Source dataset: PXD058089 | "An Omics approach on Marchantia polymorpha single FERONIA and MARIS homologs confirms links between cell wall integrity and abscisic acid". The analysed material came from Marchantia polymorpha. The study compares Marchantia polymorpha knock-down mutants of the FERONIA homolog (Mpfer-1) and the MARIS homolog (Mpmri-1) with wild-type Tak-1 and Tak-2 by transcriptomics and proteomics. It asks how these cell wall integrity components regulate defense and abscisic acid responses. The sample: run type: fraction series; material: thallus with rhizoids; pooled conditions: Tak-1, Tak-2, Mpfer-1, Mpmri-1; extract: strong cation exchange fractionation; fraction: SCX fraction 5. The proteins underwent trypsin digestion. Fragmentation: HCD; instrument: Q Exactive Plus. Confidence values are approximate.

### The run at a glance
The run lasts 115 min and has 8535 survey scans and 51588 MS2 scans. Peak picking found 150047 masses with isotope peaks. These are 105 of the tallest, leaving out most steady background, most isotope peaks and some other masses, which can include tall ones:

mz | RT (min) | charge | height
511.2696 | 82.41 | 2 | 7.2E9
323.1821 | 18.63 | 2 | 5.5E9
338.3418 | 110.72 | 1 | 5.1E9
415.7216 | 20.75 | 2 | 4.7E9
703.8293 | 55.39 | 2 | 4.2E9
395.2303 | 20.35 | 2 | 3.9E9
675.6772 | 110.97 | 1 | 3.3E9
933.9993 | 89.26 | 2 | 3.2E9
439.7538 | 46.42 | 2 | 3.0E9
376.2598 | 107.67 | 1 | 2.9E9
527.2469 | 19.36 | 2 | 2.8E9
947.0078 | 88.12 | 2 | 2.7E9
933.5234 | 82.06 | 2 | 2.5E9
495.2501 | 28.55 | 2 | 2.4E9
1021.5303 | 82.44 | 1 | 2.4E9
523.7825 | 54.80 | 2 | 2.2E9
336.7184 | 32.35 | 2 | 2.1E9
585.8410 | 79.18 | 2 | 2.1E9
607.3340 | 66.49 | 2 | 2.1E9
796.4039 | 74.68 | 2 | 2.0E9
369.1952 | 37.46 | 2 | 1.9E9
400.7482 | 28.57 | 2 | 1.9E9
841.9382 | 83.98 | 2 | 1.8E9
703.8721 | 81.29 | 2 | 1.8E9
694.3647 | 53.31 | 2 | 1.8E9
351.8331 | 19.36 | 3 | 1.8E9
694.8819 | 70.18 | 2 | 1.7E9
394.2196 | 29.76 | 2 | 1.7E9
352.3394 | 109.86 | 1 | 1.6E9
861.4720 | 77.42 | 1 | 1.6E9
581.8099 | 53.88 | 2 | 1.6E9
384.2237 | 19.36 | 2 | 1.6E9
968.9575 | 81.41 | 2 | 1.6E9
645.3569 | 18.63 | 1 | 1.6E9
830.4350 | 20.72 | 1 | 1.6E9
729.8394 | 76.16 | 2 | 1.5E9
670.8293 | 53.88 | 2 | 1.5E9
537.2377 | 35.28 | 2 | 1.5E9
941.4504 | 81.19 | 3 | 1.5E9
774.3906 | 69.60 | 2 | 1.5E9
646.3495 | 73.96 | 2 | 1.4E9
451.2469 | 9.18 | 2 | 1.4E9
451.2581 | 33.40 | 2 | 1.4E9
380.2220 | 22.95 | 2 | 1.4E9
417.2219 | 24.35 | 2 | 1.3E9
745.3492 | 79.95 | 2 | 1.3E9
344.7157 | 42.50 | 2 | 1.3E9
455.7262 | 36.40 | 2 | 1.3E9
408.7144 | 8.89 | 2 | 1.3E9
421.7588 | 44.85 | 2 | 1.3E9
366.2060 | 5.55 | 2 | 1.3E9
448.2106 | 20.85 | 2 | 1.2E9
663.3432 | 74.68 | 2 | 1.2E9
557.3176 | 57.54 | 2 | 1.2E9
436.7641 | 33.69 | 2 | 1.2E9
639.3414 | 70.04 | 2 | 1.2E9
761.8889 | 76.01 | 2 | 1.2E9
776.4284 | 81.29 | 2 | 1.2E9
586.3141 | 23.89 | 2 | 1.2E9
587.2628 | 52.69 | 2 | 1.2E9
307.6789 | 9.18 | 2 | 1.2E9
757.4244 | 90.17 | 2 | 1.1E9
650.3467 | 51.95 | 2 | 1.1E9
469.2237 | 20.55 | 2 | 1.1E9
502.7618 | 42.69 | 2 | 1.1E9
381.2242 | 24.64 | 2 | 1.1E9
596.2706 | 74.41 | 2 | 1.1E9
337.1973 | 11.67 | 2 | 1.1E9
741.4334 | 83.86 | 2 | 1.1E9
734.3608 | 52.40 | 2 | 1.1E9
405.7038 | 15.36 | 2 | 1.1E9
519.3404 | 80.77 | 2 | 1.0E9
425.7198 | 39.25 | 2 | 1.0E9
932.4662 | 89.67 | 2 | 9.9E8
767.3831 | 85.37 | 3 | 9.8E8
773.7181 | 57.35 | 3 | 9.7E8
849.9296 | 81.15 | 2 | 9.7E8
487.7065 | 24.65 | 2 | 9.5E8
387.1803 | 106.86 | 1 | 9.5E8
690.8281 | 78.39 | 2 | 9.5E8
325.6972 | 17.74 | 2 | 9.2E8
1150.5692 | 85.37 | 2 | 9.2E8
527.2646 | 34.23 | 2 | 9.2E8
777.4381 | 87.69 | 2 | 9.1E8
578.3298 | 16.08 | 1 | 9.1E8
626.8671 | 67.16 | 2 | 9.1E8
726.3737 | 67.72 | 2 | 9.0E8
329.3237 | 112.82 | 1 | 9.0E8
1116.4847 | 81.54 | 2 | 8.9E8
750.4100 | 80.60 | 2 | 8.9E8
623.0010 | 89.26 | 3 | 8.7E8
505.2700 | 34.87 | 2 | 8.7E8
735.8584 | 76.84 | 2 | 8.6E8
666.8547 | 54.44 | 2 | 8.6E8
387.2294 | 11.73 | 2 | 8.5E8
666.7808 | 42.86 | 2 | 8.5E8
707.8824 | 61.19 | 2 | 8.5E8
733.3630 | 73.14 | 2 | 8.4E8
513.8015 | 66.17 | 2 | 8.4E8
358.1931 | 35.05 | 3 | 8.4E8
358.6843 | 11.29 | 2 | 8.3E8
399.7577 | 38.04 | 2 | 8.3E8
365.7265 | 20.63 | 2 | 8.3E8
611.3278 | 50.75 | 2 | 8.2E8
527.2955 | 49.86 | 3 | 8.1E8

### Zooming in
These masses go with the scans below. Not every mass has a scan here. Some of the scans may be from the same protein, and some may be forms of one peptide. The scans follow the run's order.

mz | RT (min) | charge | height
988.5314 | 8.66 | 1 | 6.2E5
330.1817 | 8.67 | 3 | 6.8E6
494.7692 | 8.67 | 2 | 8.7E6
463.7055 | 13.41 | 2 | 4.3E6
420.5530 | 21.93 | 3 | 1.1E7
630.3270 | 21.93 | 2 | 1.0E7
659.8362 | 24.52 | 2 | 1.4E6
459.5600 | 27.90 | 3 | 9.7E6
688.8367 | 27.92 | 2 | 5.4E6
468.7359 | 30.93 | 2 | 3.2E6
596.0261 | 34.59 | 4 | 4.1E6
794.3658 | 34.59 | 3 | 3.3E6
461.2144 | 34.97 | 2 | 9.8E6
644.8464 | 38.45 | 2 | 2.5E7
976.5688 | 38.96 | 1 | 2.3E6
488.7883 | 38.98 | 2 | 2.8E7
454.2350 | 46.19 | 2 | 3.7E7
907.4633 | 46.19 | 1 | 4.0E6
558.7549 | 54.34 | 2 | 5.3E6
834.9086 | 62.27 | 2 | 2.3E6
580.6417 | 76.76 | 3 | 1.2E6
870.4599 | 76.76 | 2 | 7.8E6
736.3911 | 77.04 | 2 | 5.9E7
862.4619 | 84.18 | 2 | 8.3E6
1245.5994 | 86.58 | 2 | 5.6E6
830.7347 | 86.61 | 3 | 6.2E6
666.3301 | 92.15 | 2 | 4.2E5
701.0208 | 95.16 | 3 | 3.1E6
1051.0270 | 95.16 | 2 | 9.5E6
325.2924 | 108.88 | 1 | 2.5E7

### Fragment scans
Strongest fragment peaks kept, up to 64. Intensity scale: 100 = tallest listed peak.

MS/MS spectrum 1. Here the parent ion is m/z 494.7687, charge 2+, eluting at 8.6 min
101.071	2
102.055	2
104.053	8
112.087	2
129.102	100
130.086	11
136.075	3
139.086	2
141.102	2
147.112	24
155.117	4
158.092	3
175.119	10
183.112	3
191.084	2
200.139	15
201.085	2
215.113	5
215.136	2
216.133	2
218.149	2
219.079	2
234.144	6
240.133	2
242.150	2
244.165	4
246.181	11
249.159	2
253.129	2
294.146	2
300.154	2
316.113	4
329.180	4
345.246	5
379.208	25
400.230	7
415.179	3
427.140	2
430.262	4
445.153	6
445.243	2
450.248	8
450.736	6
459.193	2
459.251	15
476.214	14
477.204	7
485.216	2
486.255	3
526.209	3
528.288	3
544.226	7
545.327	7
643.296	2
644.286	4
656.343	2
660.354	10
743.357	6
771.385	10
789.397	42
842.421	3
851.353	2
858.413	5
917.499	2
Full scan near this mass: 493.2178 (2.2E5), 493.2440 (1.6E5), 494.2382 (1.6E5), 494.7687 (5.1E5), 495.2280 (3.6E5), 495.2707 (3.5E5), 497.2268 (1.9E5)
Explained peaks:
| m/z | ion |
|---|---|
| 102.055 | immonium E |
| 129.102 | y1-H2O |
| 130.086 | y1-NH3 |
| 147.112 | y1 |
| 183.112 | b2-NH3 |
| 200.139 | b2 |
| 201.085 | AE internal |
| 246.181 | y2 |
| 300.154 | AEV internal |
| 316.113 | EDA internal |
| 329.180 | b3 |
| 345.246 | y3 |
| 415.179 | DAEV internal |
| 445.153 | EDAE internal |
| 450.248 | y8-H2O++ |
| 450.736 | y8-NH3++ |
| 459.251 | y8++ |
| 486.255 | p-NH3++ |
| 545.327 | y5 |
| 644.286 | b6 |
| 660.354 | y6 |
| 743.357 | b7 |
| 771.385 | y7-H2O |
| 789.397 | y7 |
| 842.421 | b8 |
| 917.499 | y8 |
Candidate: AKEDAEVVK (prob. 99%)
From: Uncharacterized protein (AXG93_4888s1070, A0A176VH96)

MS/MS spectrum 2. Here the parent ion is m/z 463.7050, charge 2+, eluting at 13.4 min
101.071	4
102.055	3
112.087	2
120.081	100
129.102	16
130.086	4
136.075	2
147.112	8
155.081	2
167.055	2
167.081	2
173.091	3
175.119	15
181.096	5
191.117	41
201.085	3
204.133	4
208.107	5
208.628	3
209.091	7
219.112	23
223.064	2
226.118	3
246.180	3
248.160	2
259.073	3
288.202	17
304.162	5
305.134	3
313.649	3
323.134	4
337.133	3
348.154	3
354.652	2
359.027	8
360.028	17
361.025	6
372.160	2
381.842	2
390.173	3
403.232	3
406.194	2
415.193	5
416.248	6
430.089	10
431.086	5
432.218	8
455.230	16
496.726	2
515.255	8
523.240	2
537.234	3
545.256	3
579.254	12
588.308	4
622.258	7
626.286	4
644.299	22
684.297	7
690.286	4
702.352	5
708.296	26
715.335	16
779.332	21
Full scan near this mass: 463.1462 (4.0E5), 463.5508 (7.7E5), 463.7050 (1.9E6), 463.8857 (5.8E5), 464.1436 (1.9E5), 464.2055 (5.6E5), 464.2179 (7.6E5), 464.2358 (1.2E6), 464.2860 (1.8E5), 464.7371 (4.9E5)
Explained peaks:
| m/z | ion |
|---|---|
| 101.071 | immonium Q |
| 102.055 | immonium E |
| 112.087 | immonium R-NH3 |
| 120.081 | immonium F |
| 173.091 | AE-CO internal |
| 175.119 | y1 |
| 191.117 | a2 |
| 201.085 | AE internal |
| 219.112 | b2 |
| 304.162 | y2 |
| 348.154 | b3 |
| 354.652 | y5++ |
| 390.173 | y6++ |
| 415.193 | y3-NH3 |
| 432.218 | y3 |
| 515.255 | y4-CH4SO |
| 579.254 | y4 |
| 644.299 | y5-CH4SO |
| 690.286 | y5-H2O |
| 708.296 | y5 |
| 715.335 | y6-CH4SO |
| 779.332 | y6 |
Candidate: FAEM(+15.99)QER (prob. 99%)
From: Uncharacterized protein (AXG93_4888s1070, A0A176VH96)

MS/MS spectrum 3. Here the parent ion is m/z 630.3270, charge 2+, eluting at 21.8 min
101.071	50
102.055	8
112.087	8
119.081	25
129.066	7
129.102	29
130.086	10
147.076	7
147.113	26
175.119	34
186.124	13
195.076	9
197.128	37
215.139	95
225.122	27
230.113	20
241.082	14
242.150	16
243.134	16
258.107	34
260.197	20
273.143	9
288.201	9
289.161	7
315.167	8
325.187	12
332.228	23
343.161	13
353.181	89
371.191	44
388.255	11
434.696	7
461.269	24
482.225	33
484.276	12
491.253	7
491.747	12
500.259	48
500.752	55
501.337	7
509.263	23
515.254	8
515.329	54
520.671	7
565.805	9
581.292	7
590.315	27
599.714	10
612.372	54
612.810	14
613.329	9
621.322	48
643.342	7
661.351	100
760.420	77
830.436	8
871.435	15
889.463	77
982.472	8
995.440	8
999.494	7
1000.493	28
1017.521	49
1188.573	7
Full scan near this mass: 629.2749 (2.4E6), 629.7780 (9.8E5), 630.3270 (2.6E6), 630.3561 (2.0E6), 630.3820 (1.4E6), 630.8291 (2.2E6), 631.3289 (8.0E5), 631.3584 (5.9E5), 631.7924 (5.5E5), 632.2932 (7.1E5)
Explained peaks:
| m/z | ion |
|---|---|
| 101.071 | immonium Q |
| 102.055 | a1 |
| 129.102 | y1-H2O |
| 130.086 | y1-NH3 |
| 147.113 | y1 |
| 186.124 | GK internal |
| 215.139 | a2 |
| 225.122 | b2-H2O |
| 230.113 | QE-CO internal |
| 242.150 | LQ internal |
| 243.134 | b2 |
| 258.107 | QE internal |
| 315.167 | EGK internal |
| 332.228 | y3 |
| 353.181 | b3-H2O |
| 371.191 | b3 |
| 461.269 | y4 |
| 482.225 | b4-H2O |
| 500.259 | y9-H2O++ |
| 500.752 | y9-NH3++ |
| 509.263 | y9++ |
| 565.805 | y10++ |
| 581.292 | b5-H2O |
| 590.315 | y5 |
| 621.322 | p-H2O++ |
| 643.342 | y6-H2O |
| 661.351 | y6 |
| 760.420 | y7 |
| 889.463 | y8 |
| 1000.493 | y9-NH3 |
| 1017.521 | y9 |
Candidate: ELQEVAEEGKK (prob. 99%)
From: Uncharacterized protein (AXG93_4888s1070, A0A176VH96)

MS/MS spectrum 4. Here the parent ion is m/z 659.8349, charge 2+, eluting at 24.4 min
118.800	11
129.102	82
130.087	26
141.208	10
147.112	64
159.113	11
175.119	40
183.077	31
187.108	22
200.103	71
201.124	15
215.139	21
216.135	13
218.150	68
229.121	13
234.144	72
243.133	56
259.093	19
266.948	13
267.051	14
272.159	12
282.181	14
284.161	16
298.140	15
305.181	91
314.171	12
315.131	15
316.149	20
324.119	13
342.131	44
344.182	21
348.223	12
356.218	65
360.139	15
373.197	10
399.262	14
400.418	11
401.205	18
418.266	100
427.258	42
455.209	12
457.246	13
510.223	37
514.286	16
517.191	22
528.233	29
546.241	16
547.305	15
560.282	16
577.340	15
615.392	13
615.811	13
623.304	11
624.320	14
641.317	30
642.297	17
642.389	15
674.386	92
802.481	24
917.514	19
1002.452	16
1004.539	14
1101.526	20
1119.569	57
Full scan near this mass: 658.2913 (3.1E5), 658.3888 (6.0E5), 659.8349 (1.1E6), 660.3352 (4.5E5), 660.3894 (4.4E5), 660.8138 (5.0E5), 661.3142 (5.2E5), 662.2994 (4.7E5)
Explained peaks:
| m/z | ion |
|---|---|
| 129.102 | y1-H2O |
| 130.087 | y1-NH3 |
| 147.112 | y1 |
| 183.077 | b2-NH3 |
| 200.103 | b2 |
| 201.124 | y2-NH3 |
| 218.150 | y2 |
| 315.131 | b3 |
| 457.246 | PPYV internal |
| 517.191 | b5 |
| 560.282 | y10++ |
| 577.340 | y5 |
| 615.811 | y11-NH3++ |
| 624.320 | y11++ |
| 674.386 | y6 |
| 802.481 | y7 |
| 917.514 | y8 |
| 1002.452 | b9 |
| 1004.539 | y9 |
| 1101.526 | b10 |
| 1119.569 | y10 |
Candidate: AQDSDKPPYVAK (prob. 99%)
From: Uncharacterized protein (Mp_6g03160, A0AAF6BN14)

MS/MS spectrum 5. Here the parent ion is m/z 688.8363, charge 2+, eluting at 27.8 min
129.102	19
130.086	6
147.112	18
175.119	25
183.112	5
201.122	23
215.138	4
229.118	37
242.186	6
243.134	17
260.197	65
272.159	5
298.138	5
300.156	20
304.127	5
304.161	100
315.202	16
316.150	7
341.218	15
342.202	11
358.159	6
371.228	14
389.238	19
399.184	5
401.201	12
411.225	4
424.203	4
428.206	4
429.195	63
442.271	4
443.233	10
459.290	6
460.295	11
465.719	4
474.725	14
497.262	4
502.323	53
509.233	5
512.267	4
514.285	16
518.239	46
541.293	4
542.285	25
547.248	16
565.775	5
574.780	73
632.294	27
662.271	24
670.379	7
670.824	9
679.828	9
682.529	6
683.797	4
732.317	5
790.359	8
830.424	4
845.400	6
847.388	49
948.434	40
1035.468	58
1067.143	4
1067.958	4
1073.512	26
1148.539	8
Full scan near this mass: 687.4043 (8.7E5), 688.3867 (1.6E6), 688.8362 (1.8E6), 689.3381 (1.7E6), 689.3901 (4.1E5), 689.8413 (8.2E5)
Explained peaks:
| m/z | ion |
|---|---|
| 175.119 | y1 |
| 201.122 | a2 |
| 229.118 | b2 |
| 298.138 | DIS-H2O internal |
| 304.161 | y2 |
| 316.150 | DIS internal |
| 342.202 | b3 |
| 411.225 | b4-H2O |
| 424.203 | y7++ |
| 465.719 | y8-H2O++ |
| 474.725 | y8++ |
| 509.233 | y9-H2O++ |
| 512.267 | b5-H2O |
| 518.239 | y9++ |
| 547.248 | y4 |
| 565.775 | y10-H2O++ |
| 574.780 | y10++ |
| 632.294 | y11++ |
| 662.271 | y5 |
| 679.828 | p-H2O++ |
| 790.359 | y6 |
| 830.424 | b8 |
| 847.388 | y7 |
| 948.434 | y8 |
| 1035.468 | y9 |
| 1073.512 | b10 |
| 1148.539 | y10 |
Candidate: LDISTGKDQDER (prob. 99%)
From: Uncharacterized protein (AXG93_4888s1070, A0A176VH96)

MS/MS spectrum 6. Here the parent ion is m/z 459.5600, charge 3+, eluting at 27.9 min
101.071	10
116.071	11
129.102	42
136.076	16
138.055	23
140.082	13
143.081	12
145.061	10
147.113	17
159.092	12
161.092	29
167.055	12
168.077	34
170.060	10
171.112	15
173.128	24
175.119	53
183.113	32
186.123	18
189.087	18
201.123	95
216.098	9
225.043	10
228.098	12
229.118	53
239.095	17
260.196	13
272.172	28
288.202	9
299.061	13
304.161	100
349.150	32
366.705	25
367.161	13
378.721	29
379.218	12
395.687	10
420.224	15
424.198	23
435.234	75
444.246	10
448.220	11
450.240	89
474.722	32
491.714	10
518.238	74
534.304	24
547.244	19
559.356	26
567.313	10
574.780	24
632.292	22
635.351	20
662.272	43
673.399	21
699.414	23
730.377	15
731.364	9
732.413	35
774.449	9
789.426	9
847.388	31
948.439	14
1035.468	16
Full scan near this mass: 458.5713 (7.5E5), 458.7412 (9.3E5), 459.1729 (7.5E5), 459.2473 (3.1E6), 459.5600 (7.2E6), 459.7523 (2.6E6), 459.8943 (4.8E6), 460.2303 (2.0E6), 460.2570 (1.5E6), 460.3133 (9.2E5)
Same neutral mass as scan 5, in a different charge state and at about the same time. The peaks in common include scan 5's y7, y7++, y8, y8++, y9, y9++, y10++ and y11++.
Explained peaks:
| m/z | ion |
|---|---|
| 101.071 | immonium Q |
| 175.119 | y1 |
| 201.123 | a2 |
| 229.118 | b2 |
| 304.161 | y2 |
| 395.687 | y6++ |
| 424.198 | y7++ |
| 474.722 | y8++ |
| 518.238 | y9++ |
| 547.244 | y4 |
| 574.780 | y10++ |
| 632.292 | y11++ |
| 662.272 | y5 |
| 847.388 | y7 |
| 948.439 | y8 |
| 1035.468 | y9 |
Candidate: LDISTGKDQDER (prob. 99%)
From: Uncharacterized protein (AXG93_4888s1070, A0A176VH96)
Probable second peptide in the scan: QGPTVYPR (2+, m/z 459.25): y2 272.172, y3 435.234, y4 534.304, y5 635.351, y7 789.426

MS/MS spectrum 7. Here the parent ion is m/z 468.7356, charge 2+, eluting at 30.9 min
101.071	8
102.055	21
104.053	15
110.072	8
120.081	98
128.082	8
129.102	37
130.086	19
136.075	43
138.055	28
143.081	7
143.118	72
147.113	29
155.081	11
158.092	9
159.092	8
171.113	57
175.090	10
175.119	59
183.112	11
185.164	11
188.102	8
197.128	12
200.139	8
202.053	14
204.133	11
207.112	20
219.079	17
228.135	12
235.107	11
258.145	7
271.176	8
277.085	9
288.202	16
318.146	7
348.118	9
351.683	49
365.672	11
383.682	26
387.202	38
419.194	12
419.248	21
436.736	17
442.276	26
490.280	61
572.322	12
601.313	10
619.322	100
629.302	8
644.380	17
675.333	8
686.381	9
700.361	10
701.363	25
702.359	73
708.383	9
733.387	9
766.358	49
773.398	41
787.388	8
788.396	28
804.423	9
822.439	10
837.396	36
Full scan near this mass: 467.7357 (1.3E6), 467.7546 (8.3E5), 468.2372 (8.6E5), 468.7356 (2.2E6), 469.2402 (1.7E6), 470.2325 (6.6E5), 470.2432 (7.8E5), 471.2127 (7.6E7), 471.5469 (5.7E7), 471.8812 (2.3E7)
Explained peaks:
| m/z | ion |
|---|---|
| 102.055 | immonium E |
| 104.053 | immonium M |
| 143.118 | a2 |
| 158.092 | y1-NH3 |
| 171.113 | b2 |
| 175.119 | y1 |
| 271.176 | y2-NH3 |
| 288.202 | y2 |
| 318.146 | b3 |
| 351.683 | y6-CH4SO++ |
| 383.682 | y6++ |
| 419.248 | y3 |
| 436.736 | p-CH4SO++ |
| 490.280 | y4 |
| 601.313 | y5-H2O |
| 619.322 | y5 |
| 702.359 | y6-CH4SO |
| 766.358 | y6 |
| 773.398 | y7-CH4SO |
| 837.396 | y7 |
Candidate: VAM(+15.99)EAMIR (prob. 99%)
From: Uncharacterized protein (AXG93_4888s1070, A0A176VH96)

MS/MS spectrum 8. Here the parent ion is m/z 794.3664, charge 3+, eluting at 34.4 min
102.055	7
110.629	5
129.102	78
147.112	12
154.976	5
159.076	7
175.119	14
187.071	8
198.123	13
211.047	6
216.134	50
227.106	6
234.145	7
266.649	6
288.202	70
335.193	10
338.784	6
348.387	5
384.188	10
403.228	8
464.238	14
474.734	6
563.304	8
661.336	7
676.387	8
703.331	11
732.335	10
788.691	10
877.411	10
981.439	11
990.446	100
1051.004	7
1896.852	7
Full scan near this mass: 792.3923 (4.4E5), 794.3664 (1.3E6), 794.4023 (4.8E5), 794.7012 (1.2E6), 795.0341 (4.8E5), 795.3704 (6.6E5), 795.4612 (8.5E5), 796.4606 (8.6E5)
Explained peaks:
| m/z | ion |
|---|---|
| 102.055 | immonium E |
| 129.102 | y1-H2O |
| 147.112 | y1 |
| 159.076 | a2 |
| 187.071 | b2 |
| 216.134 | y2-H2O |
| 234.145 | y2 |
| 335.193 | y3 |
| 384.188 | b4-H2O |
| 464.238 | y4 |
| 563.304 | y5 |
| 661.336 | y12++ |
| 676.387 | y6 |
| 703.331 | y19+++ |
| 788.691 | p-NH3+++ |
| 877.411 | y16++ |
| 981.439 | y18-H2O++ |
| 990.446 | y18++ |
Candidate: GESKPESSEEGDESEKLVETSK (prob. 90%)
From: Uncharacterized protein (AXG93_4888s1070, A0A176VH96)

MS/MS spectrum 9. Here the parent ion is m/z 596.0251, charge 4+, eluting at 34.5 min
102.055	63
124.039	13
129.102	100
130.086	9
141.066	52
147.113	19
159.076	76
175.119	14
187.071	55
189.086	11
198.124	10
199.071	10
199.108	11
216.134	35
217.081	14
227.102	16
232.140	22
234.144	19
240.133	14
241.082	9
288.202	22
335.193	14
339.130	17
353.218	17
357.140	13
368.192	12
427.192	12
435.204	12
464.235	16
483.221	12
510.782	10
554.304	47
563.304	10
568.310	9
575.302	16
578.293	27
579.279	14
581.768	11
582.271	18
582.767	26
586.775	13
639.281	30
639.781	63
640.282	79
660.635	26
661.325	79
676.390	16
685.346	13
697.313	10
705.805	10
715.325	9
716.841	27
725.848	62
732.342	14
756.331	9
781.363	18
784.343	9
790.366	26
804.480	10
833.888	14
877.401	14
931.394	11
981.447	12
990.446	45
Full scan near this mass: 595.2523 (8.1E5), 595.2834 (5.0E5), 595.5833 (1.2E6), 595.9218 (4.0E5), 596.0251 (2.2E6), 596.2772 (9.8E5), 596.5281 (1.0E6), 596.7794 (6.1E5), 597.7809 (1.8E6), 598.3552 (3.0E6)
The same neutral mass as scan 8, at another charge and at about the same time. Shared peaks include scan 8's y2, y3, y4, y5, y6, y12++, y16++ and y18++.
Explained peaks:
| m/z | ion |
|---|---|
| 102.055 | immonium E |
| 129.102 | y1-H2O |
| 130.086 | y1-NH3 |
| 147.113 | y1 |
| 159.076 | a2 |
| 187.071 | b2 |
| 189.086 | TS internal |
| 199.071 | ES-H2O internal |
| 199.108 | PE-CO internal |
| 216.134 | y2-H2O |
| 217.081 | ES internal |
| 227.102 | PE internal |
| 234.144 | y2 |
| 335.193 | y3 |
| 464.235 | y4 |
| 510.782 | y9++ |
| 563.304 | y5 |
| 575.302 | y10++ |
| 581.768 | y21++++ |
| 660.635 | y18+++ |
| 661.325 | y12++ |
| 676.390 | y6 |
| 697.313 | b7-H2O |
| 715.325 | b7 |
| 716.841 | y13-H2O++ |
| 725.848 | y13++ |
| 732.342 | y20+++ |
| 781.363 | y14-H2O++ |
| 784.343 | b8-H2O |
| 790.366 | y14++ |
| 804.480 | y7 |
| 833.888 | y15++ |
| 877.401 | y16++ |
| 931.394 | b9 |
| 981.447 | y18-H2O++ |
| 990.446 | y18++ |
Candidate: GESKPESSEEGDESEKLVETSK (prob. 99%)
From: Uncharacterized protein (AXG93_4888s1070, A0A176VH96)

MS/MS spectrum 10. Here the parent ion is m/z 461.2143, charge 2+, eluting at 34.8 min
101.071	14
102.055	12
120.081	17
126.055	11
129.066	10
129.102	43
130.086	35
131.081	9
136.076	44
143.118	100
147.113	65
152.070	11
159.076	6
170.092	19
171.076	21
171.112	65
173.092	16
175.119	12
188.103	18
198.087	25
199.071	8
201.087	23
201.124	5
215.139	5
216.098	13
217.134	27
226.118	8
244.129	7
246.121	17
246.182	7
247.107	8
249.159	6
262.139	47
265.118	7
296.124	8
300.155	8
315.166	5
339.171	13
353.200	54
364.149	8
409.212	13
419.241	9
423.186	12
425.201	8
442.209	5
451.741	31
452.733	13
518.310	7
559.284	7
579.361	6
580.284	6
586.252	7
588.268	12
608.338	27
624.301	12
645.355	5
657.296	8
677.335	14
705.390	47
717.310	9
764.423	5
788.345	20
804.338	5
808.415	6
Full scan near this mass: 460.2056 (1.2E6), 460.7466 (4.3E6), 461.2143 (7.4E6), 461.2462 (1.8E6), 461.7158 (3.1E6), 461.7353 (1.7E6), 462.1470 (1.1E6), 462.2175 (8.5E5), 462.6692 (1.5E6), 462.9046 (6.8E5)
Explained peaks:
| m/z | ion |
|---|---|
| 101.071 | a2 |
| 129.066 | b2 |
| 175.119 | y1 |
| 216.098 | a3 |
| 419.241 | y3 |
| 518.310 | y4 |
Candidate: AGDC(+57.02)VLMR (prob. 40%)
From: Uncharacterized protein (Mp_6g03160, A0AAF6BN14), if the peptide is right

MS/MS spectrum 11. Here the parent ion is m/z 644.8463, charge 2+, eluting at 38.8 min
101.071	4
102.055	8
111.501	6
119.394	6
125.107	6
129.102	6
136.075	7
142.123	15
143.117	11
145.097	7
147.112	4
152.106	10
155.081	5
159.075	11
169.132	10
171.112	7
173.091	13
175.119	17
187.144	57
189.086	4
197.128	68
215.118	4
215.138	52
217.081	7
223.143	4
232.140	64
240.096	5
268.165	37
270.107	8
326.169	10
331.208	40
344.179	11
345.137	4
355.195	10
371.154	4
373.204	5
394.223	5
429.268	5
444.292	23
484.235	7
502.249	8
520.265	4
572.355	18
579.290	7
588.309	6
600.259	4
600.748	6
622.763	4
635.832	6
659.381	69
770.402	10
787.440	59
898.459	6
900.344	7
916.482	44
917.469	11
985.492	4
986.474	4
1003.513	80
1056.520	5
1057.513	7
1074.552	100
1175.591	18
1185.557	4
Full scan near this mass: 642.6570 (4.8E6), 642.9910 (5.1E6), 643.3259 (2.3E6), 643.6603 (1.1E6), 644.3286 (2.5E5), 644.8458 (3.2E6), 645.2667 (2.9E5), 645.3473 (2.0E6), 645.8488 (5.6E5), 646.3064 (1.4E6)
Explained peaks:
| m/z | ion |
|---|---|
| 101.071 | immonium Q |
| 102.055 | immonium E |
| 145.097 | TA-CO internal |
| 155.081 | TA-H2O internal |
| 159.075 | AS internal |
| 173.091 | TA internal |
| 175.119 | y1 |
| 187.144 | a2 |
| 189.086 | SE-CO internal |
| 197.128 | b2-H2O |
| 215.138 | b2 |
| 217.081 | SE internal |
| 232.140 | y2 |
| 268.165 | b3-H2O |
| 331.208 | y3 |
| 345.137 | SEQ internal |
| 355.195 | b4-H2O |
| 373.204 | b4 |
| 394.223 | y7++ |
| 444.292 | y4 |
| 484.235 | b5-H2O |
| 502.249 | b5 |
| 572.355 | y5 |
| 659.381 | y6 |
| 787.440 | y7 |
| 916.482 | y8 |
| 1003.513 | y9 |
| 1074.552 | y10 |
| 1175.591 | y11 |
Candidate: LTASEQSQIVGR (prob. 99%)
From: Uncharacterized protein (AXG93_4027s1260, A0A176W5U7)

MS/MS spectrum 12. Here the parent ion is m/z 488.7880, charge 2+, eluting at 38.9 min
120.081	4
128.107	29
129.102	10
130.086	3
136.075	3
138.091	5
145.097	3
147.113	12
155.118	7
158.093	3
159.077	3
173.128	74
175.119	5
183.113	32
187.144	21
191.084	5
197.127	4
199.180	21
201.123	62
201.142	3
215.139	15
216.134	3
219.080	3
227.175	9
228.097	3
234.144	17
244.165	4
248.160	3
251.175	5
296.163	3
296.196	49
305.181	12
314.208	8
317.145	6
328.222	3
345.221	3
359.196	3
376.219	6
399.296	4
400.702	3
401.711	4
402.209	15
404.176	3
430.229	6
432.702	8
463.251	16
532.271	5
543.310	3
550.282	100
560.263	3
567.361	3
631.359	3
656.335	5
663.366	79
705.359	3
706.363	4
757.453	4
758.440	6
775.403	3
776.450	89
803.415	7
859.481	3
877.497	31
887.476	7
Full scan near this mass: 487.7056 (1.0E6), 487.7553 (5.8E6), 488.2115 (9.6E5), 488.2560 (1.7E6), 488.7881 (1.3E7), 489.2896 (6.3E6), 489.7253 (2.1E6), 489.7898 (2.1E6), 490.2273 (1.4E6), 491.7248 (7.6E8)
Explained peaks:
| m/z | ion |
|---|---|
| 129.102 | y1-H2O |
| 130.086 | y1-NH3 |
| 147.113 | y1 |
| 159.077 | SA internal |
| 173.128 | a2 |
| 183.113 | b2-H2O |
| 187.144 | TL-CO internal |
| 197.127 | TL-H2O internal |
| 199.180 | LI-CO internal |
| 201.123 | b2 |
| 215.139 | TL internal |
| 216.134 | y2-H2O |
| 227.175 | LI internal |
| 234.144 | y2 |
| 296.196 | b3-H2O |
| 305.181 | y3 |
| 314.208 | b3 |
| 317.145 | SSAA internal |
| 328.222 | TLI internal |
| 376.219 | y4 |
| 463.251 | y5 |
| 532.271 | y6-H2O |
| 550.282 | y6 |
| 663.366 | y7 |
| 758.440 | y8-H2O |
| 776.450 | y8 |
| 859.481 | y9-H2O |
| 877.497 | y9 |
Candidate: VTLISSAASK (prob. 99%)
From: Uncharacterized protein (AXG93_4027s1260, A0A176W5U7)

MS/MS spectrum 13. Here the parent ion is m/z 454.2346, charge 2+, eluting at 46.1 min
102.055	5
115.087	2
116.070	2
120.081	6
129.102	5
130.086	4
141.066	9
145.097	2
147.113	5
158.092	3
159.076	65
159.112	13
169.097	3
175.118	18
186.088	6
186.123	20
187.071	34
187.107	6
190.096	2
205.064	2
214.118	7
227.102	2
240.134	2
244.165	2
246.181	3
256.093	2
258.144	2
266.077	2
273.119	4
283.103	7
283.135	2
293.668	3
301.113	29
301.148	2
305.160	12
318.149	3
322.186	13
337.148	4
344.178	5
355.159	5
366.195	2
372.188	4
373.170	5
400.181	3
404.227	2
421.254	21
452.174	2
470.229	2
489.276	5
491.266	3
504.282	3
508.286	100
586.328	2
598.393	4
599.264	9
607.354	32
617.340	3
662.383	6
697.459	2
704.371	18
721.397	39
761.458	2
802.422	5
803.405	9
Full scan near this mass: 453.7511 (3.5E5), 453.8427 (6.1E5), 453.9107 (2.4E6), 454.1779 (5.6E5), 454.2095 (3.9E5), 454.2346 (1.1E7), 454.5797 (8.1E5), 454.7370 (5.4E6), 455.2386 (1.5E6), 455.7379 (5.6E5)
Explained peaks:
| m/z | ion |
|---|---|
| 120.081 | immonium F |
| 158.092 | y1-NH3 |
| 159.076 | a2 |
| 159.112 | VS-CO internal |
| 169.097 | VS-H2O internal |
| 175.118 | y1 |
| 186.088 | AN internal |
| 186.123 | NV-CO internal |
| 187.071 | b2 |
| 187.107 | VS internal |
| 214.118 | NV internal |
| 273.119 | a3 |
| 283.103 | b3-H2O |
| 301.113 | b3 |
| 301.148 | NVS internal |
| 305.160 | y2-NH3 |
| 322.186 | y2 |
| 372.188 | a4 |
| 400.181 | b4 |
| 404.227 | y3-NH3 |
| 421.254 | y3 |
| 508.286 | y4 |
| 607.354 | y5 |
| 704.371 | y6-NH3 |
| 721.397 | y6 |
Candidate: DANVSVFR (prob. 99%)
From: Uncharacterized protein (AXG93_4888s1070, A0A176VH96)

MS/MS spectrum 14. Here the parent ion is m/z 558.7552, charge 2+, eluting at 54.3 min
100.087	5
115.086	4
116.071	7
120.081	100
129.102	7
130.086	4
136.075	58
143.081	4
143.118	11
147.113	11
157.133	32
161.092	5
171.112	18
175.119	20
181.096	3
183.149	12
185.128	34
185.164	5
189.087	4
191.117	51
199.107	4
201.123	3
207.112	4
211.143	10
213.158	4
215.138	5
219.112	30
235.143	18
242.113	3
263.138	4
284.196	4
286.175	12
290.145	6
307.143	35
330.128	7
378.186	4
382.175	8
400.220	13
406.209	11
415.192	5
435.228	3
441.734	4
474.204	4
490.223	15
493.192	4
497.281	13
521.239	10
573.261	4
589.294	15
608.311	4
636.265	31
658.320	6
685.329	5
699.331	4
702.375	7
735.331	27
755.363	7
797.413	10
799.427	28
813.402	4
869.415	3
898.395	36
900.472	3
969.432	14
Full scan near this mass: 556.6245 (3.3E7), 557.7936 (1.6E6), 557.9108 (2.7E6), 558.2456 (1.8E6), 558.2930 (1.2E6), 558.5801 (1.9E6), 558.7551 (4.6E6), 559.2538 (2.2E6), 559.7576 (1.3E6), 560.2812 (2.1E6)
Explained peaks:
| m/z | ion |
|---|---|
| 120.081 | immonium F |
| 129.102 | y1-H2O |
| 130.086 | y1-NH3 |
| 136.075 | immonium Y |
| 147.113 | y1 |
| 191.117 | a2 |
| 219.112 | b2 |
| 235.143 | YV-CO internal |
| 263.138 | YV internal |
| 307.143 | y2 |
| 330.128 | VDD internal |
| 382.175 | b3 |
| 406.209 | y3 |
| 493.192 | YVDD internal |
| 521.239 | y4 |
| 636.265 | y5 |
| 735.331 | y6 |
| 898.395 | y7 |
| 969.432 | y8 |
Candidate: FAYVDDVC(+57.02)K (prob. 99%)
From: Uncharacterized protein (AXG93_4888s1070, A0A176VH96)

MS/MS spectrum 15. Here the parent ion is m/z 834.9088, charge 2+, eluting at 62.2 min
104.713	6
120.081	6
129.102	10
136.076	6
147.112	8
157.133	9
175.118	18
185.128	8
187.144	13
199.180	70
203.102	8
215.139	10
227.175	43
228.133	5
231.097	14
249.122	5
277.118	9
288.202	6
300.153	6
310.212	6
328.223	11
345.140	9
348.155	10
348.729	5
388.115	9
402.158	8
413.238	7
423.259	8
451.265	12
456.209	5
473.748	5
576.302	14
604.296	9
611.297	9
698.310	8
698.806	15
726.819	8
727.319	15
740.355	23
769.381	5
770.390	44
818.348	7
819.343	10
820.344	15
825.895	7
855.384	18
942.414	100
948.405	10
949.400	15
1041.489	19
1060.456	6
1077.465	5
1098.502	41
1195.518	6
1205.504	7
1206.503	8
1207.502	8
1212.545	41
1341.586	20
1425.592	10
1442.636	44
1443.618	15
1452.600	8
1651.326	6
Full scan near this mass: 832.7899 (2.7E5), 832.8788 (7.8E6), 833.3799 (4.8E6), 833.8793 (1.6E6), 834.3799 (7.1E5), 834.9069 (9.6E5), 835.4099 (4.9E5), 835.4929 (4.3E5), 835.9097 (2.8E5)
Explained peaks:
| m/z | ion |
|---|---|
| 136.076 | immonium Y |
| 175.118 | y1 |
| 187.144 | IT-CO internal |
| 199.180 | a2 |
| 203.102 | TE-CO internal |
| 215.139 | IT internal |
| 227.175 | b2 |
| 231.097 | TE internal |
| 288.202 | y2 |
| 310.212 | b3-H2O |
| 328.223 | b3 |
| 345.140 | TEN internal |
| 402.158 | TENG internal |
| 451.265 | y3 |
| 611.297 | b6-NH3 |
| 740.355 | y6 |
| 825.895 | p-H2O++ |
| 855.384 | y7 |
| 942.414 | y8 |
| 1041.489 | y9 |
| 1098.502 | y10 |
| 1195.518 | y11-NH3 |
| 1212.545 | y11 |
| 1341.586 | y12 |
| 1442.636 | y13 |
Candidate: IITENGVSDSSDYIR (prob. 99%)
From: Uncharacterized protein (AXG93_4888s1070, A0A176VH96)

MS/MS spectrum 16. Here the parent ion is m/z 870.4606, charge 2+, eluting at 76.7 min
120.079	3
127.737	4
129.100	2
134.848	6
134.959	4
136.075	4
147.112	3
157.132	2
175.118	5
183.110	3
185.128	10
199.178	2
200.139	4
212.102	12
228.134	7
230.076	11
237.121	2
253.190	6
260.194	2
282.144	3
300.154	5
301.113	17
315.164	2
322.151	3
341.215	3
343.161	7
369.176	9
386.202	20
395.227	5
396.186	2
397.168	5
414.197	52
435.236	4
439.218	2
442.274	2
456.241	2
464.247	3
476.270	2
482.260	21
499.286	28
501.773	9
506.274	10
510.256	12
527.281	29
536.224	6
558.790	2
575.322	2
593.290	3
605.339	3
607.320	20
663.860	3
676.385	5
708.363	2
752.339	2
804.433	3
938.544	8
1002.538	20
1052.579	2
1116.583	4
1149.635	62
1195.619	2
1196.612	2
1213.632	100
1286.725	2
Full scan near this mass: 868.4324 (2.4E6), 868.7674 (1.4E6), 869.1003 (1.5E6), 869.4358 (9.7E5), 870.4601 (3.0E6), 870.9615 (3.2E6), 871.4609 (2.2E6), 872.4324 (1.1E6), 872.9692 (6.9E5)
Explained peaks:
| m/z | ion |
|---|---|
| 157.132 | a2 |
| 175.118 | y1 |
| 185.128 | b2 |
| 200.139 | NI-CO internal |
| 212.102 | PN internal |
| 228.134 | NI internal |
| 230.076 | DN internal |
| 282.144 | b3-H2O |
| 300.154 | b3 |
| 301.113 | ADN internal |
| 322.151 | y2 |
| 343.161 | DNI internal |
| 386.202 | a4 |
| 396.186 | b4-H2O |
| 397.168 | b4-NH3 |
| 414.197 | b4 |
| 435.236 | y3 |
| 442.274 | y4-CH4SO |
| 499.286 | a5 |
| 501.773 | y9++ |
| 506.274 | y4 |
| 510.256 | b5-NH3 |
| 527.281 | b5 |
| 558.790 | y10++ |
| 575.322 | y11-CH4SO++ |
| 605.339 | y5 |
| 607.320 | y11++ |
| 663.860 | y12++ |
| 676.385 | y6 |
| 804.433 | y7 |
| 938.544 | y9-CH4SO |
| 1002.538 | y9 |
| 1052.579 | y10-CH4SO |
| 1116.583 | y10 |
| 1149.635 | y11-CH4SO |
| 1195.619 | y11-H2O |
| 1196.612 | y11-NH3 |
| 1213.632 | y11 |
Candidate: IADNIPNPTQAVALM(+15.99)R (prob. 99%)
From: glucan endo-1,3-beta-D-glucosidase (AXG93_4773s1000, A0A176WJ23)

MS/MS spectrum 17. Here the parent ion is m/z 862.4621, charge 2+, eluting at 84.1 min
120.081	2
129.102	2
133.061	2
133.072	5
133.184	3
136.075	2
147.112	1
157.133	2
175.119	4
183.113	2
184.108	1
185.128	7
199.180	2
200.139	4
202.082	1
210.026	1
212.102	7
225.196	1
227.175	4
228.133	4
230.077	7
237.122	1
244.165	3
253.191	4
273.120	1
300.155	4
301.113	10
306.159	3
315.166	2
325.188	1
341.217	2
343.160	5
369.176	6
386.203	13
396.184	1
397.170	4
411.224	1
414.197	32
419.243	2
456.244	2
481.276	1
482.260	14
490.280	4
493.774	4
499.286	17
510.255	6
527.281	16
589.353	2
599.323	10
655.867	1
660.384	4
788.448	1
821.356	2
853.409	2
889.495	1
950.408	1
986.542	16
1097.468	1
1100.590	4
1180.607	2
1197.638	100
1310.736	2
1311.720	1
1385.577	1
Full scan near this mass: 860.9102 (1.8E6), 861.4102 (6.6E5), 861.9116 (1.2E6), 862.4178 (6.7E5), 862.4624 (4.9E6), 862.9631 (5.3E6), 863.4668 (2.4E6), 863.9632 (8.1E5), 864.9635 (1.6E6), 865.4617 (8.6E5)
Relative to scan 16, this peptide measures about 16.00 Da lighter. The peaks in common include that scan's b2, b3, b4, b5 and y1. Moved by the same mass: that scan's y2 to 306.159, y3 to 419.243, y4 to 490.280, y5 to 589.353, y6 to 660.384.
Explained peaks:
| m/z | ion |
|---|---|
| 157.133 | a2 |
| 175.119 | y1 |
| 184.108 | PN-CO internal |
| 185.128 | b2 |
| 200.139 | NI-CO internal |
| 202.082 | DN-CO internal |
| 212.102 | PN internal |
| 228.133 | NI internal |
| 230.077 | DN internal |
| 300.155 | b3 |
| 301.113 | ADN internal |
| 306.159 | y2 |
| 325.188 | NIP internal |
| 343.160 | DNI internal |
| 386.203 | a4 |
| 396.184 | b4-H2O |
| 397.170 | b4-NH3 |
| 414.197 | b4 |
| 419.243 | y3 |
| 490.280 | y4 |
| 493.774 | y9++ |
| 499.286 | a5 |
| 510.255 | b5-NH3 |
| 527.281 | b5 |
| 589.353 | y5 |
| 599.323 | y11++ |
| 655.867 | y12++ |
| 660.384 | y6 |
| 788.448 | y7 |
| 889.495 | y8 |
| 986.542 | y9 |
| 1100.590 | y10 |
| 1180.607 | y11-NH3 |
| 1197.638 | y11 |
| 1310.736 | y12 |
Candidate: IADNIPNPTQAVALMR (prob. 99%)
From: glucan endo-1,3-beta-D-glucosidase (AXG93_4773s1000, A0A176WJ23)

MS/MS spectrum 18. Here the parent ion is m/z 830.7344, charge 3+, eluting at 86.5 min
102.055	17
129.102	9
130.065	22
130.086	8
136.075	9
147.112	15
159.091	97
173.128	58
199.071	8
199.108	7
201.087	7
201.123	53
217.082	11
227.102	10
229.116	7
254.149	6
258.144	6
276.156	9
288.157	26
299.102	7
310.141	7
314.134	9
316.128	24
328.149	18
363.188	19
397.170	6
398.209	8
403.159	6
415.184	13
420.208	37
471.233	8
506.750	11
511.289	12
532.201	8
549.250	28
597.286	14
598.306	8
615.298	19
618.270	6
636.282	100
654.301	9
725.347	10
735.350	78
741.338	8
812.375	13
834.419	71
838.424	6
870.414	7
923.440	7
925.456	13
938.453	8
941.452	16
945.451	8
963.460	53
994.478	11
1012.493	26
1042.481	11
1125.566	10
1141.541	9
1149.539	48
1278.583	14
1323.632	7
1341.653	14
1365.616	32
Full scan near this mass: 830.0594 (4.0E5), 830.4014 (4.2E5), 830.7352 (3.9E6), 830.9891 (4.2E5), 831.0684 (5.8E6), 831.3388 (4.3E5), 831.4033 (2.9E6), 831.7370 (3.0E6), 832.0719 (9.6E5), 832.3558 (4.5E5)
Explained peaks:
| m/z | ion |
|---|---|
| 102.055 | immonium E |
| 129.102 | y1-H2O |
| 130.086 | y1-NH3 |
| 147.112 | y1 |
| 159.091 | immonium W |
| 173.128 | a2 |
| 199.071 | SE-H2O internal |
| 199.108 | TP internal |
| 201.123 | b2 |
| 217.082 | SE internal |
| 227.102 | PE internal |
| 229.116 | EV internal |
| 258.144 | y2-H2O |
| 276.156 | y2 |
| 288.157 | b3 |
| 310.141 | PET-H2O internal |
| 314.134 | SPE internal |
| 316.128 | EW internal |
| 328.149 | PET internal |
| 363.188 | y3 |
| 403.159 | SEW internal |
| 415.184 | SPET internal |
| 420.208 | y4 |
| 511.289 | PTGAAL internal |
| 532.201 | SEWE internal |
| 549.250 | y5 |
| 597.286 | b6-H2O |
| 615.298 | b6 |
| 618.270 | y6-H2O |
| 636.282 | y6 |
| 735.350 | y7 |
| 834.419 | y8 |
| 870.414 | b9 |
| 923.440 | b10-H2O |
| 938.453 | y18++ |
| 941.452 | b10 |
| 945.451 | y9-H2O |
| 963.460 | y9 |
| 994.478 | b11-H2O |
| 1012.493 | b11 |
| 1125.566 | b12 |
| 1149.539 | y10 |
| 1278.583 | y11 |
| 1323.632 | b14-H2O |
| 1341.653 | b14 |
| 1365.616 | y12 |
Candidate: TVSPETPTGAALSEWEVVSEGSEK (prob. 99%)
From: Uncharacterized protein (AXG93_4888s1070, A0A176VH96)

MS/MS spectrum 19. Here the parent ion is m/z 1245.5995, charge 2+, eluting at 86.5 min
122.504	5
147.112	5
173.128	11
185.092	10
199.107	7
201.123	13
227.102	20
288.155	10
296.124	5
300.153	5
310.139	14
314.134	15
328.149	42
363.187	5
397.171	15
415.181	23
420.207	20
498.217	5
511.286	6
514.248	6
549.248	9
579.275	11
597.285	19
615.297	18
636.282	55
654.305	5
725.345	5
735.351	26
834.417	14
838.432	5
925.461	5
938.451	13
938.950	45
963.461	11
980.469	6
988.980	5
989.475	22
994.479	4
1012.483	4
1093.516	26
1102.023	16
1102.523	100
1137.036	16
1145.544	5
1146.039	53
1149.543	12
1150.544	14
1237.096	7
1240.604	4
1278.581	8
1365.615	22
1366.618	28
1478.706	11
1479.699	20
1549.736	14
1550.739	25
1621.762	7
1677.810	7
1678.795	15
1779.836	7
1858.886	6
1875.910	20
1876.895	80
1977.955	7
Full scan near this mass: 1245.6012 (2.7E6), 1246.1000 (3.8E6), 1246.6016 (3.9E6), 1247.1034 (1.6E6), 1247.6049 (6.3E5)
Same neutral mass as scan 18, in a different charge state and at about the same time. The peaks in common include scan 18's y6, y7, y8, y9, y10, y11, y12 and y18++.
Explained peaks:
| m/z | ion |
|---|---|
| 147.112 | y1 |
| 173.128 | a2 |
| 185.092 | SP internal |
| 199.107 | TP internal |
| 201.123 | b2 |
| 227.102 | PE internal |
| 288.155 | b3 |
| 296.124 | SPE-H2O internal |
| 300.153 | TPT internal |
| 310.139 | PET-H2O internal |
| 314.134 | SPE internal |
| 328.149 | PET internal |
| 363.187 | y3 |
| 415.181 | SPET internal |
| 420.207 | y4 |
| 511.286 | PTGAAL internal |
| 514.248 | b5 |
| 549.248 | y5 |
| 597.285 | b6-H2O |
| 615.297 | b6 |
| 636.282 | y6 |
| 735.351 | y7 |
| 834.417 | y8 |
| 938.451 | y18++ |
| 963.461 | y9 |
| 980.469 | y19-NH3++ |
| 988.980 | y19++ |
| 994.479 | b11-H2O |
| 1093.516 | y21-NH3++ |
| 1102.023 | y21++ |
| 1145.544 | y22++ |
| 1149.543 | y10 |
| 1150.544 | y10 isotope |
| 1278.581 | y11 |
| 1365.615 | y12 |
| 1366.618 | y12 isotope |
| 1478.706 | y13 |
| 1549.736 | y14 |
| 1550.739 | y14 isotope |
| 1875.910 | y18 |
Candidate: TVSPETPTGAALSEWEVVSEGSEK (prob. 99%)
From: Uncharacterized protein (AXG93_4888s1070, A0A176VH96)

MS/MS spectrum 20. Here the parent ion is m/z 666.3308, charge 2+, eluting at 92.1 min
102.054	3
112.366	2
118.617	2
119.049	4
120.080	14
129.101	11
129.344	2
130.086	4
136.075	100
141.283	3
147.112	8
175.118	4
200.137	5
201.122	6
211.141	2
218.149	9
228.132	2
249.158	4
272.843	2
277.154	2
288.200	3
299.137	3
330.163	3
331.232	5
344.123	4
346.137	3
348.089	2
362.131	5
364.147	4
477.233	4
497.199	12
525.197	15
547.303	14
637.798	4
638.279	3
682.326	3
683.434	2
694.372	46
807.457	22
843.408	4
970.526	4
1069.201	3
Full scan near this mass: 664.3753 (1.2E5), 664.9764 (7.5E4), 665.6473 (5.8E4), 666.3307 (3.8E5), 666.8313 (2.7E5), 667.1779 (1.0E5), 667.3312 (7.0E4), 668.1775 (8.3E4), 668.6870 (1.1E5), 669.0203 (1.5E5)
Explained peaks:
| m/z | ion |
|---|---|
| 102.054 | immonium E |
| 120.080 | immonium F |
| 129.101 | y1-H2O |
| 130.086 | y1-NH3 |
| 136.075 | immonium Y |
| 147.112 | y1 |
| 200.137 | y2-H2O |
| 201.122 | y2-NH3 |
| 218.149 | y2 |
| 249.158 | YL-CO internal |
| 277.154 | YL internal |
| 330.163 | SEI internal |
| 331.232 | y3 |
| 344.123 | b3-H2O |
| 346.137 | FSE-H2O internal |
| 362.131 | b3 |
| 364.147 | FSE internal |
| 477.233 | LFSE internal |
| 497.199 | a4 |
| 525.197 | b4 |
| 547.303 | y5 |
| 638.279 | b5 |
| 694.372 | y6 |
| 807.457 | y7 |
| 970.526 | y8 |
Candidate: (-17.03)-QSYYLFSEIAK (prob. 99%)
From: Uncharacterized protein (AXG93_4888s1070, A0A176VH96)

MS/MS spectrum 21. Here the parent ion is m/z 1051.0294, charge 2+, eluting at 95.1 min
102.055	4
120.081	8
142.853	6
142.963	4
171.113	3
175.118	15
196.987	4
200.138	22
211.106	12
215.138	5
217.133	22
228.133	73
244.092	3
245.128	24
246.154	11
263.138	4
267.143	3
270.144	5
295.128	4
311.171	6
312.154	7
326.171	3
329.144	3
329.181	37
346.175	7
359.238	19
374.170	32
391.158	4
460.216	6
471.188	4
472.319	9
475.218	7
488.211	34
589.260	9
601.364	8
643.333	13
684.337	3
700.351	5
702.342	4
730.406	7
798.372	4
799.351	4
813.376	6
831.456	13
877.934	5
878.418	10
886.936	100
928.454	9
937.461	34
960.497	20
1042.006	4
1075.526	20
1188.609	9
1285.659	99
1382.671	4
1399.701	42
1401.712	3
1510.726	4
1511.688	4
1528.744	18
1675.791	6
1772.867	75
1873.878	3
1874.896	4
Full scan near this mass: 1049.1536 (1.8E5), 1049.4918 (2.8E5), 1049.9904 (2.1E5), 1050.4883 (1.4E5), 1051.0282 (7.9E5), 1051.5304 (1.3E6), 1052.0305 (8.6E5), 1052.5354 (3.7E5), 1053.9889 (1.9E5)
Explained peaks:
| m/z | ion |
|---|---|
| 102.055 | immonium E |
| 120.081 | immonium F |
| 175.118 | y1 |
| 200.138 | a2 |
| 211.106 | b2-NH3 |
| 215.138 | LT internal |
| 217.133 | PF-CO internal |
| 228.133 | b2 |
| 244.092 | EN internal |
| 245.128 | PF internal |
| 246.154 | y2 |
| 311.171 | b3-H2O |
| 312.154 | b3-NH3 |
| 326.171 | PLD internal |
| 329.181 | b3 |
| 346.175 | TPF internal |
| 359.238 | y3 |
| 374.170 | PFE internal |
| 391.158 | FEN internal |
| 472.319 | y4 |
| 475.218 | TPFE internal |
| 488.211 | PFEN internal |
| 601.364 | y5 |
| 643.333 | y11++ |
| 684.337 | b6-H2O |
| 700.351 | y12++ |
| 702.342 | b6 |
| 730.406 | y6 |
| 798.372 | b7-H2O |
| 831.456 | y7 |
| 877.934 | y15-H2O++ |
| 878.418 | y15-NH3++ |
| 886.936 | y15++ |
| 928.454 | y16-H2O++ |
| 937.461 | y16++ |
| 960.497 | y8 |
| 1075.526 | y9 |
| 1188.609 | y10 |
| 1285.659 | y11 |
| 1382.671 | y12-NH3 |
| 1399.701 | y12 |
| 1510.726 | y13-H2O |
| 1528.744 | y13 |
| 1772.867 | y15 |
Candidate: NLTPFENPLDETEEILAR (prob. 99%)
From: Uncharacterized protein (AXG93_4888s1070, A0A176VH96)

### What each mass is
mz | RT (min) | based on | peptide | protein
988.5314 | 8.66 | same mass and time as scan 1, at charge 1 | AKEDAEVVK | Uncharacterized protein (A0A176VH96)
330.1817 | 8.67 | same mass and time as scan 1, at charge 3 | AKEDAEVVK | Uncharacterized protein (A0A176VH96)
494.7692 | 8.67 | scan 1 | AKEDAEVVK | Uncharacterized protein (A0A176VH96)
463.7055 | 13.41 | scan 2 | FAEM(+15.99)QER | Uncharacterized protein (A0A176VH96)
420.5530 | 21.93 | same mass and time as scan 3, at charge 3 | ELQEVAEEGKK | Uncharacterized protein (A0A176VH96)
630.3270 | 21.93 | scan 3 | ELQEVAEEGKK | Uncharacterized protein (A0A176VH96)
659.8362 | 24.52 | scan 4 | AQDSDKPPYVAK | Uncharacterized protein (A0AAF6BN14)
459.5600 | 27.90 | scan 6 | LDISTGKDQDER | Uncharacterized protein (A0A176VH96)
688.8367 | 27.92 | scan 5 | LDISTGKDQDER | Uncharacterized protein (A0A176VH96)
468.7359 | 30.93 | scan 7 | VAM(+15.99)EAMIR | Uncharacterized protein (A0A176VH96)
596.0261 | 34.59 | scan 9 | GESKPESSEEGDESEKLVETSK | Uncharacterized protein (A0A176VH96)
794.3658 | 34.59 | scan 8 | GESKPESSEEGDESEKLVETSK | Uncharacterized protein (A0A176VH96)
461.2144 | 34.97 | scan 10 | AGDC(+57.02)VLMR (only a guess) | Uncharacterized protein (A0AAF6BN14), if the peptide is right
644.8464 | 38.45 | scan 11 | LTASEQSQIVGR | Uncharacterized protein (A0A176W5U7)
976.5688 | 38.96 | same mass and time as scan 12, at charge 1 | VTLISSAASK | Uncharacterized protein (A0A176W5U7)
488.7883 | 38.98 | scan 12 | VTLISSAASK | Uncharacterized protein (A0A176W5U7)
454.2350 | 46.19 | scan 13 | DANVSVFR | Uncharacterized protein (A0A176VH96)
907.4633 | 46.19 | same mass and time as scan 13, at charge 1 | DANVSVFR | Uncharacterized protein (A0A176VH96)
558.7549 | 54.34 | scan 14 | FAYVDDVC(+57.02)K | Uncharacterized protein (A0A176VH96)
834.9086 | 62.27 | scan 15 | IITENGVSDSSDYIR | Uncharacterized protein (A0A176VH96)
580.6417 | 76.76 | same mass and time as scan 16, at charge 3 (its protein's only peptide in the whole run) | IADNIPNPTQAVALM(+15.99)R | glucan endo-1,3-beta-D-glucosidase (A0A176WJ23) (rests on one peptide)
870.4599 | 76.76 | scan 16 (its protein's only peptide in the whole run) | IADNIPNPTQAVALM(+15.99)R | glucan endo-1,3-beta-D-glucosidase (A0A176WJ23) (rests on one peptide)
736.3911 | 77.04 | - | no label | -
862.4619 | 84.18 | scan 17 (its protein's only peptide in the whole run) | IADNIPNPTQAVALMR | glucan endo-1,3-beta-D-glucosidase (A0A176WJ23) (rests on one peptide)
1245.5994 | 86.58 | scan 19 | TVSPETPTGAALSEWEVVSEGSEK | Uncharacterized protein (A0A176VH96)
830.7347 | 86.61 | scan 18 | TVSPETPTGAALSEWEVVSEGSEK | Uncharacterized protein (A0A176VH96)
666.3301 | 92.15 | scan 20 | (-17.03)-QSYYLFSEIAK | Uncharacterized protein (A0A176VH96)
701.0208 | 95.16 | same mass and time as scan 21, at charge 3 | NLTPFENPLDETEEILAR | Uncharacterized protein (A0A176VH96)
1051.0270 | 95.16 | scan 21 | NLTPFENPLDETEEILAR | Uncharacterized protein (A0A176VH96)
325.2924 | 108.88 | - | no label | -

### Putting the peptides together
- Scans 1, 2, 3, 5, 6, 7, 8, 9, 13, 14, 15, 18, 19, 20 and 21: 12 peptides of Uncharacterized protein (AXG93_4888s1070, A0A176VH96). These scans cover residues 36-53, 133-163, 167-190, 205-216, 272-279, 321-328, 516-524, 583-597, 657-667, 682-692 and 782-788 of its 793 residues.
- Scans 11 and 12: 2 peptides of Uncharacterized protein (AXG93_4027s1260, A0A176W5U7). These scans cover residues 78-89 and 159-168 of its 880 residues.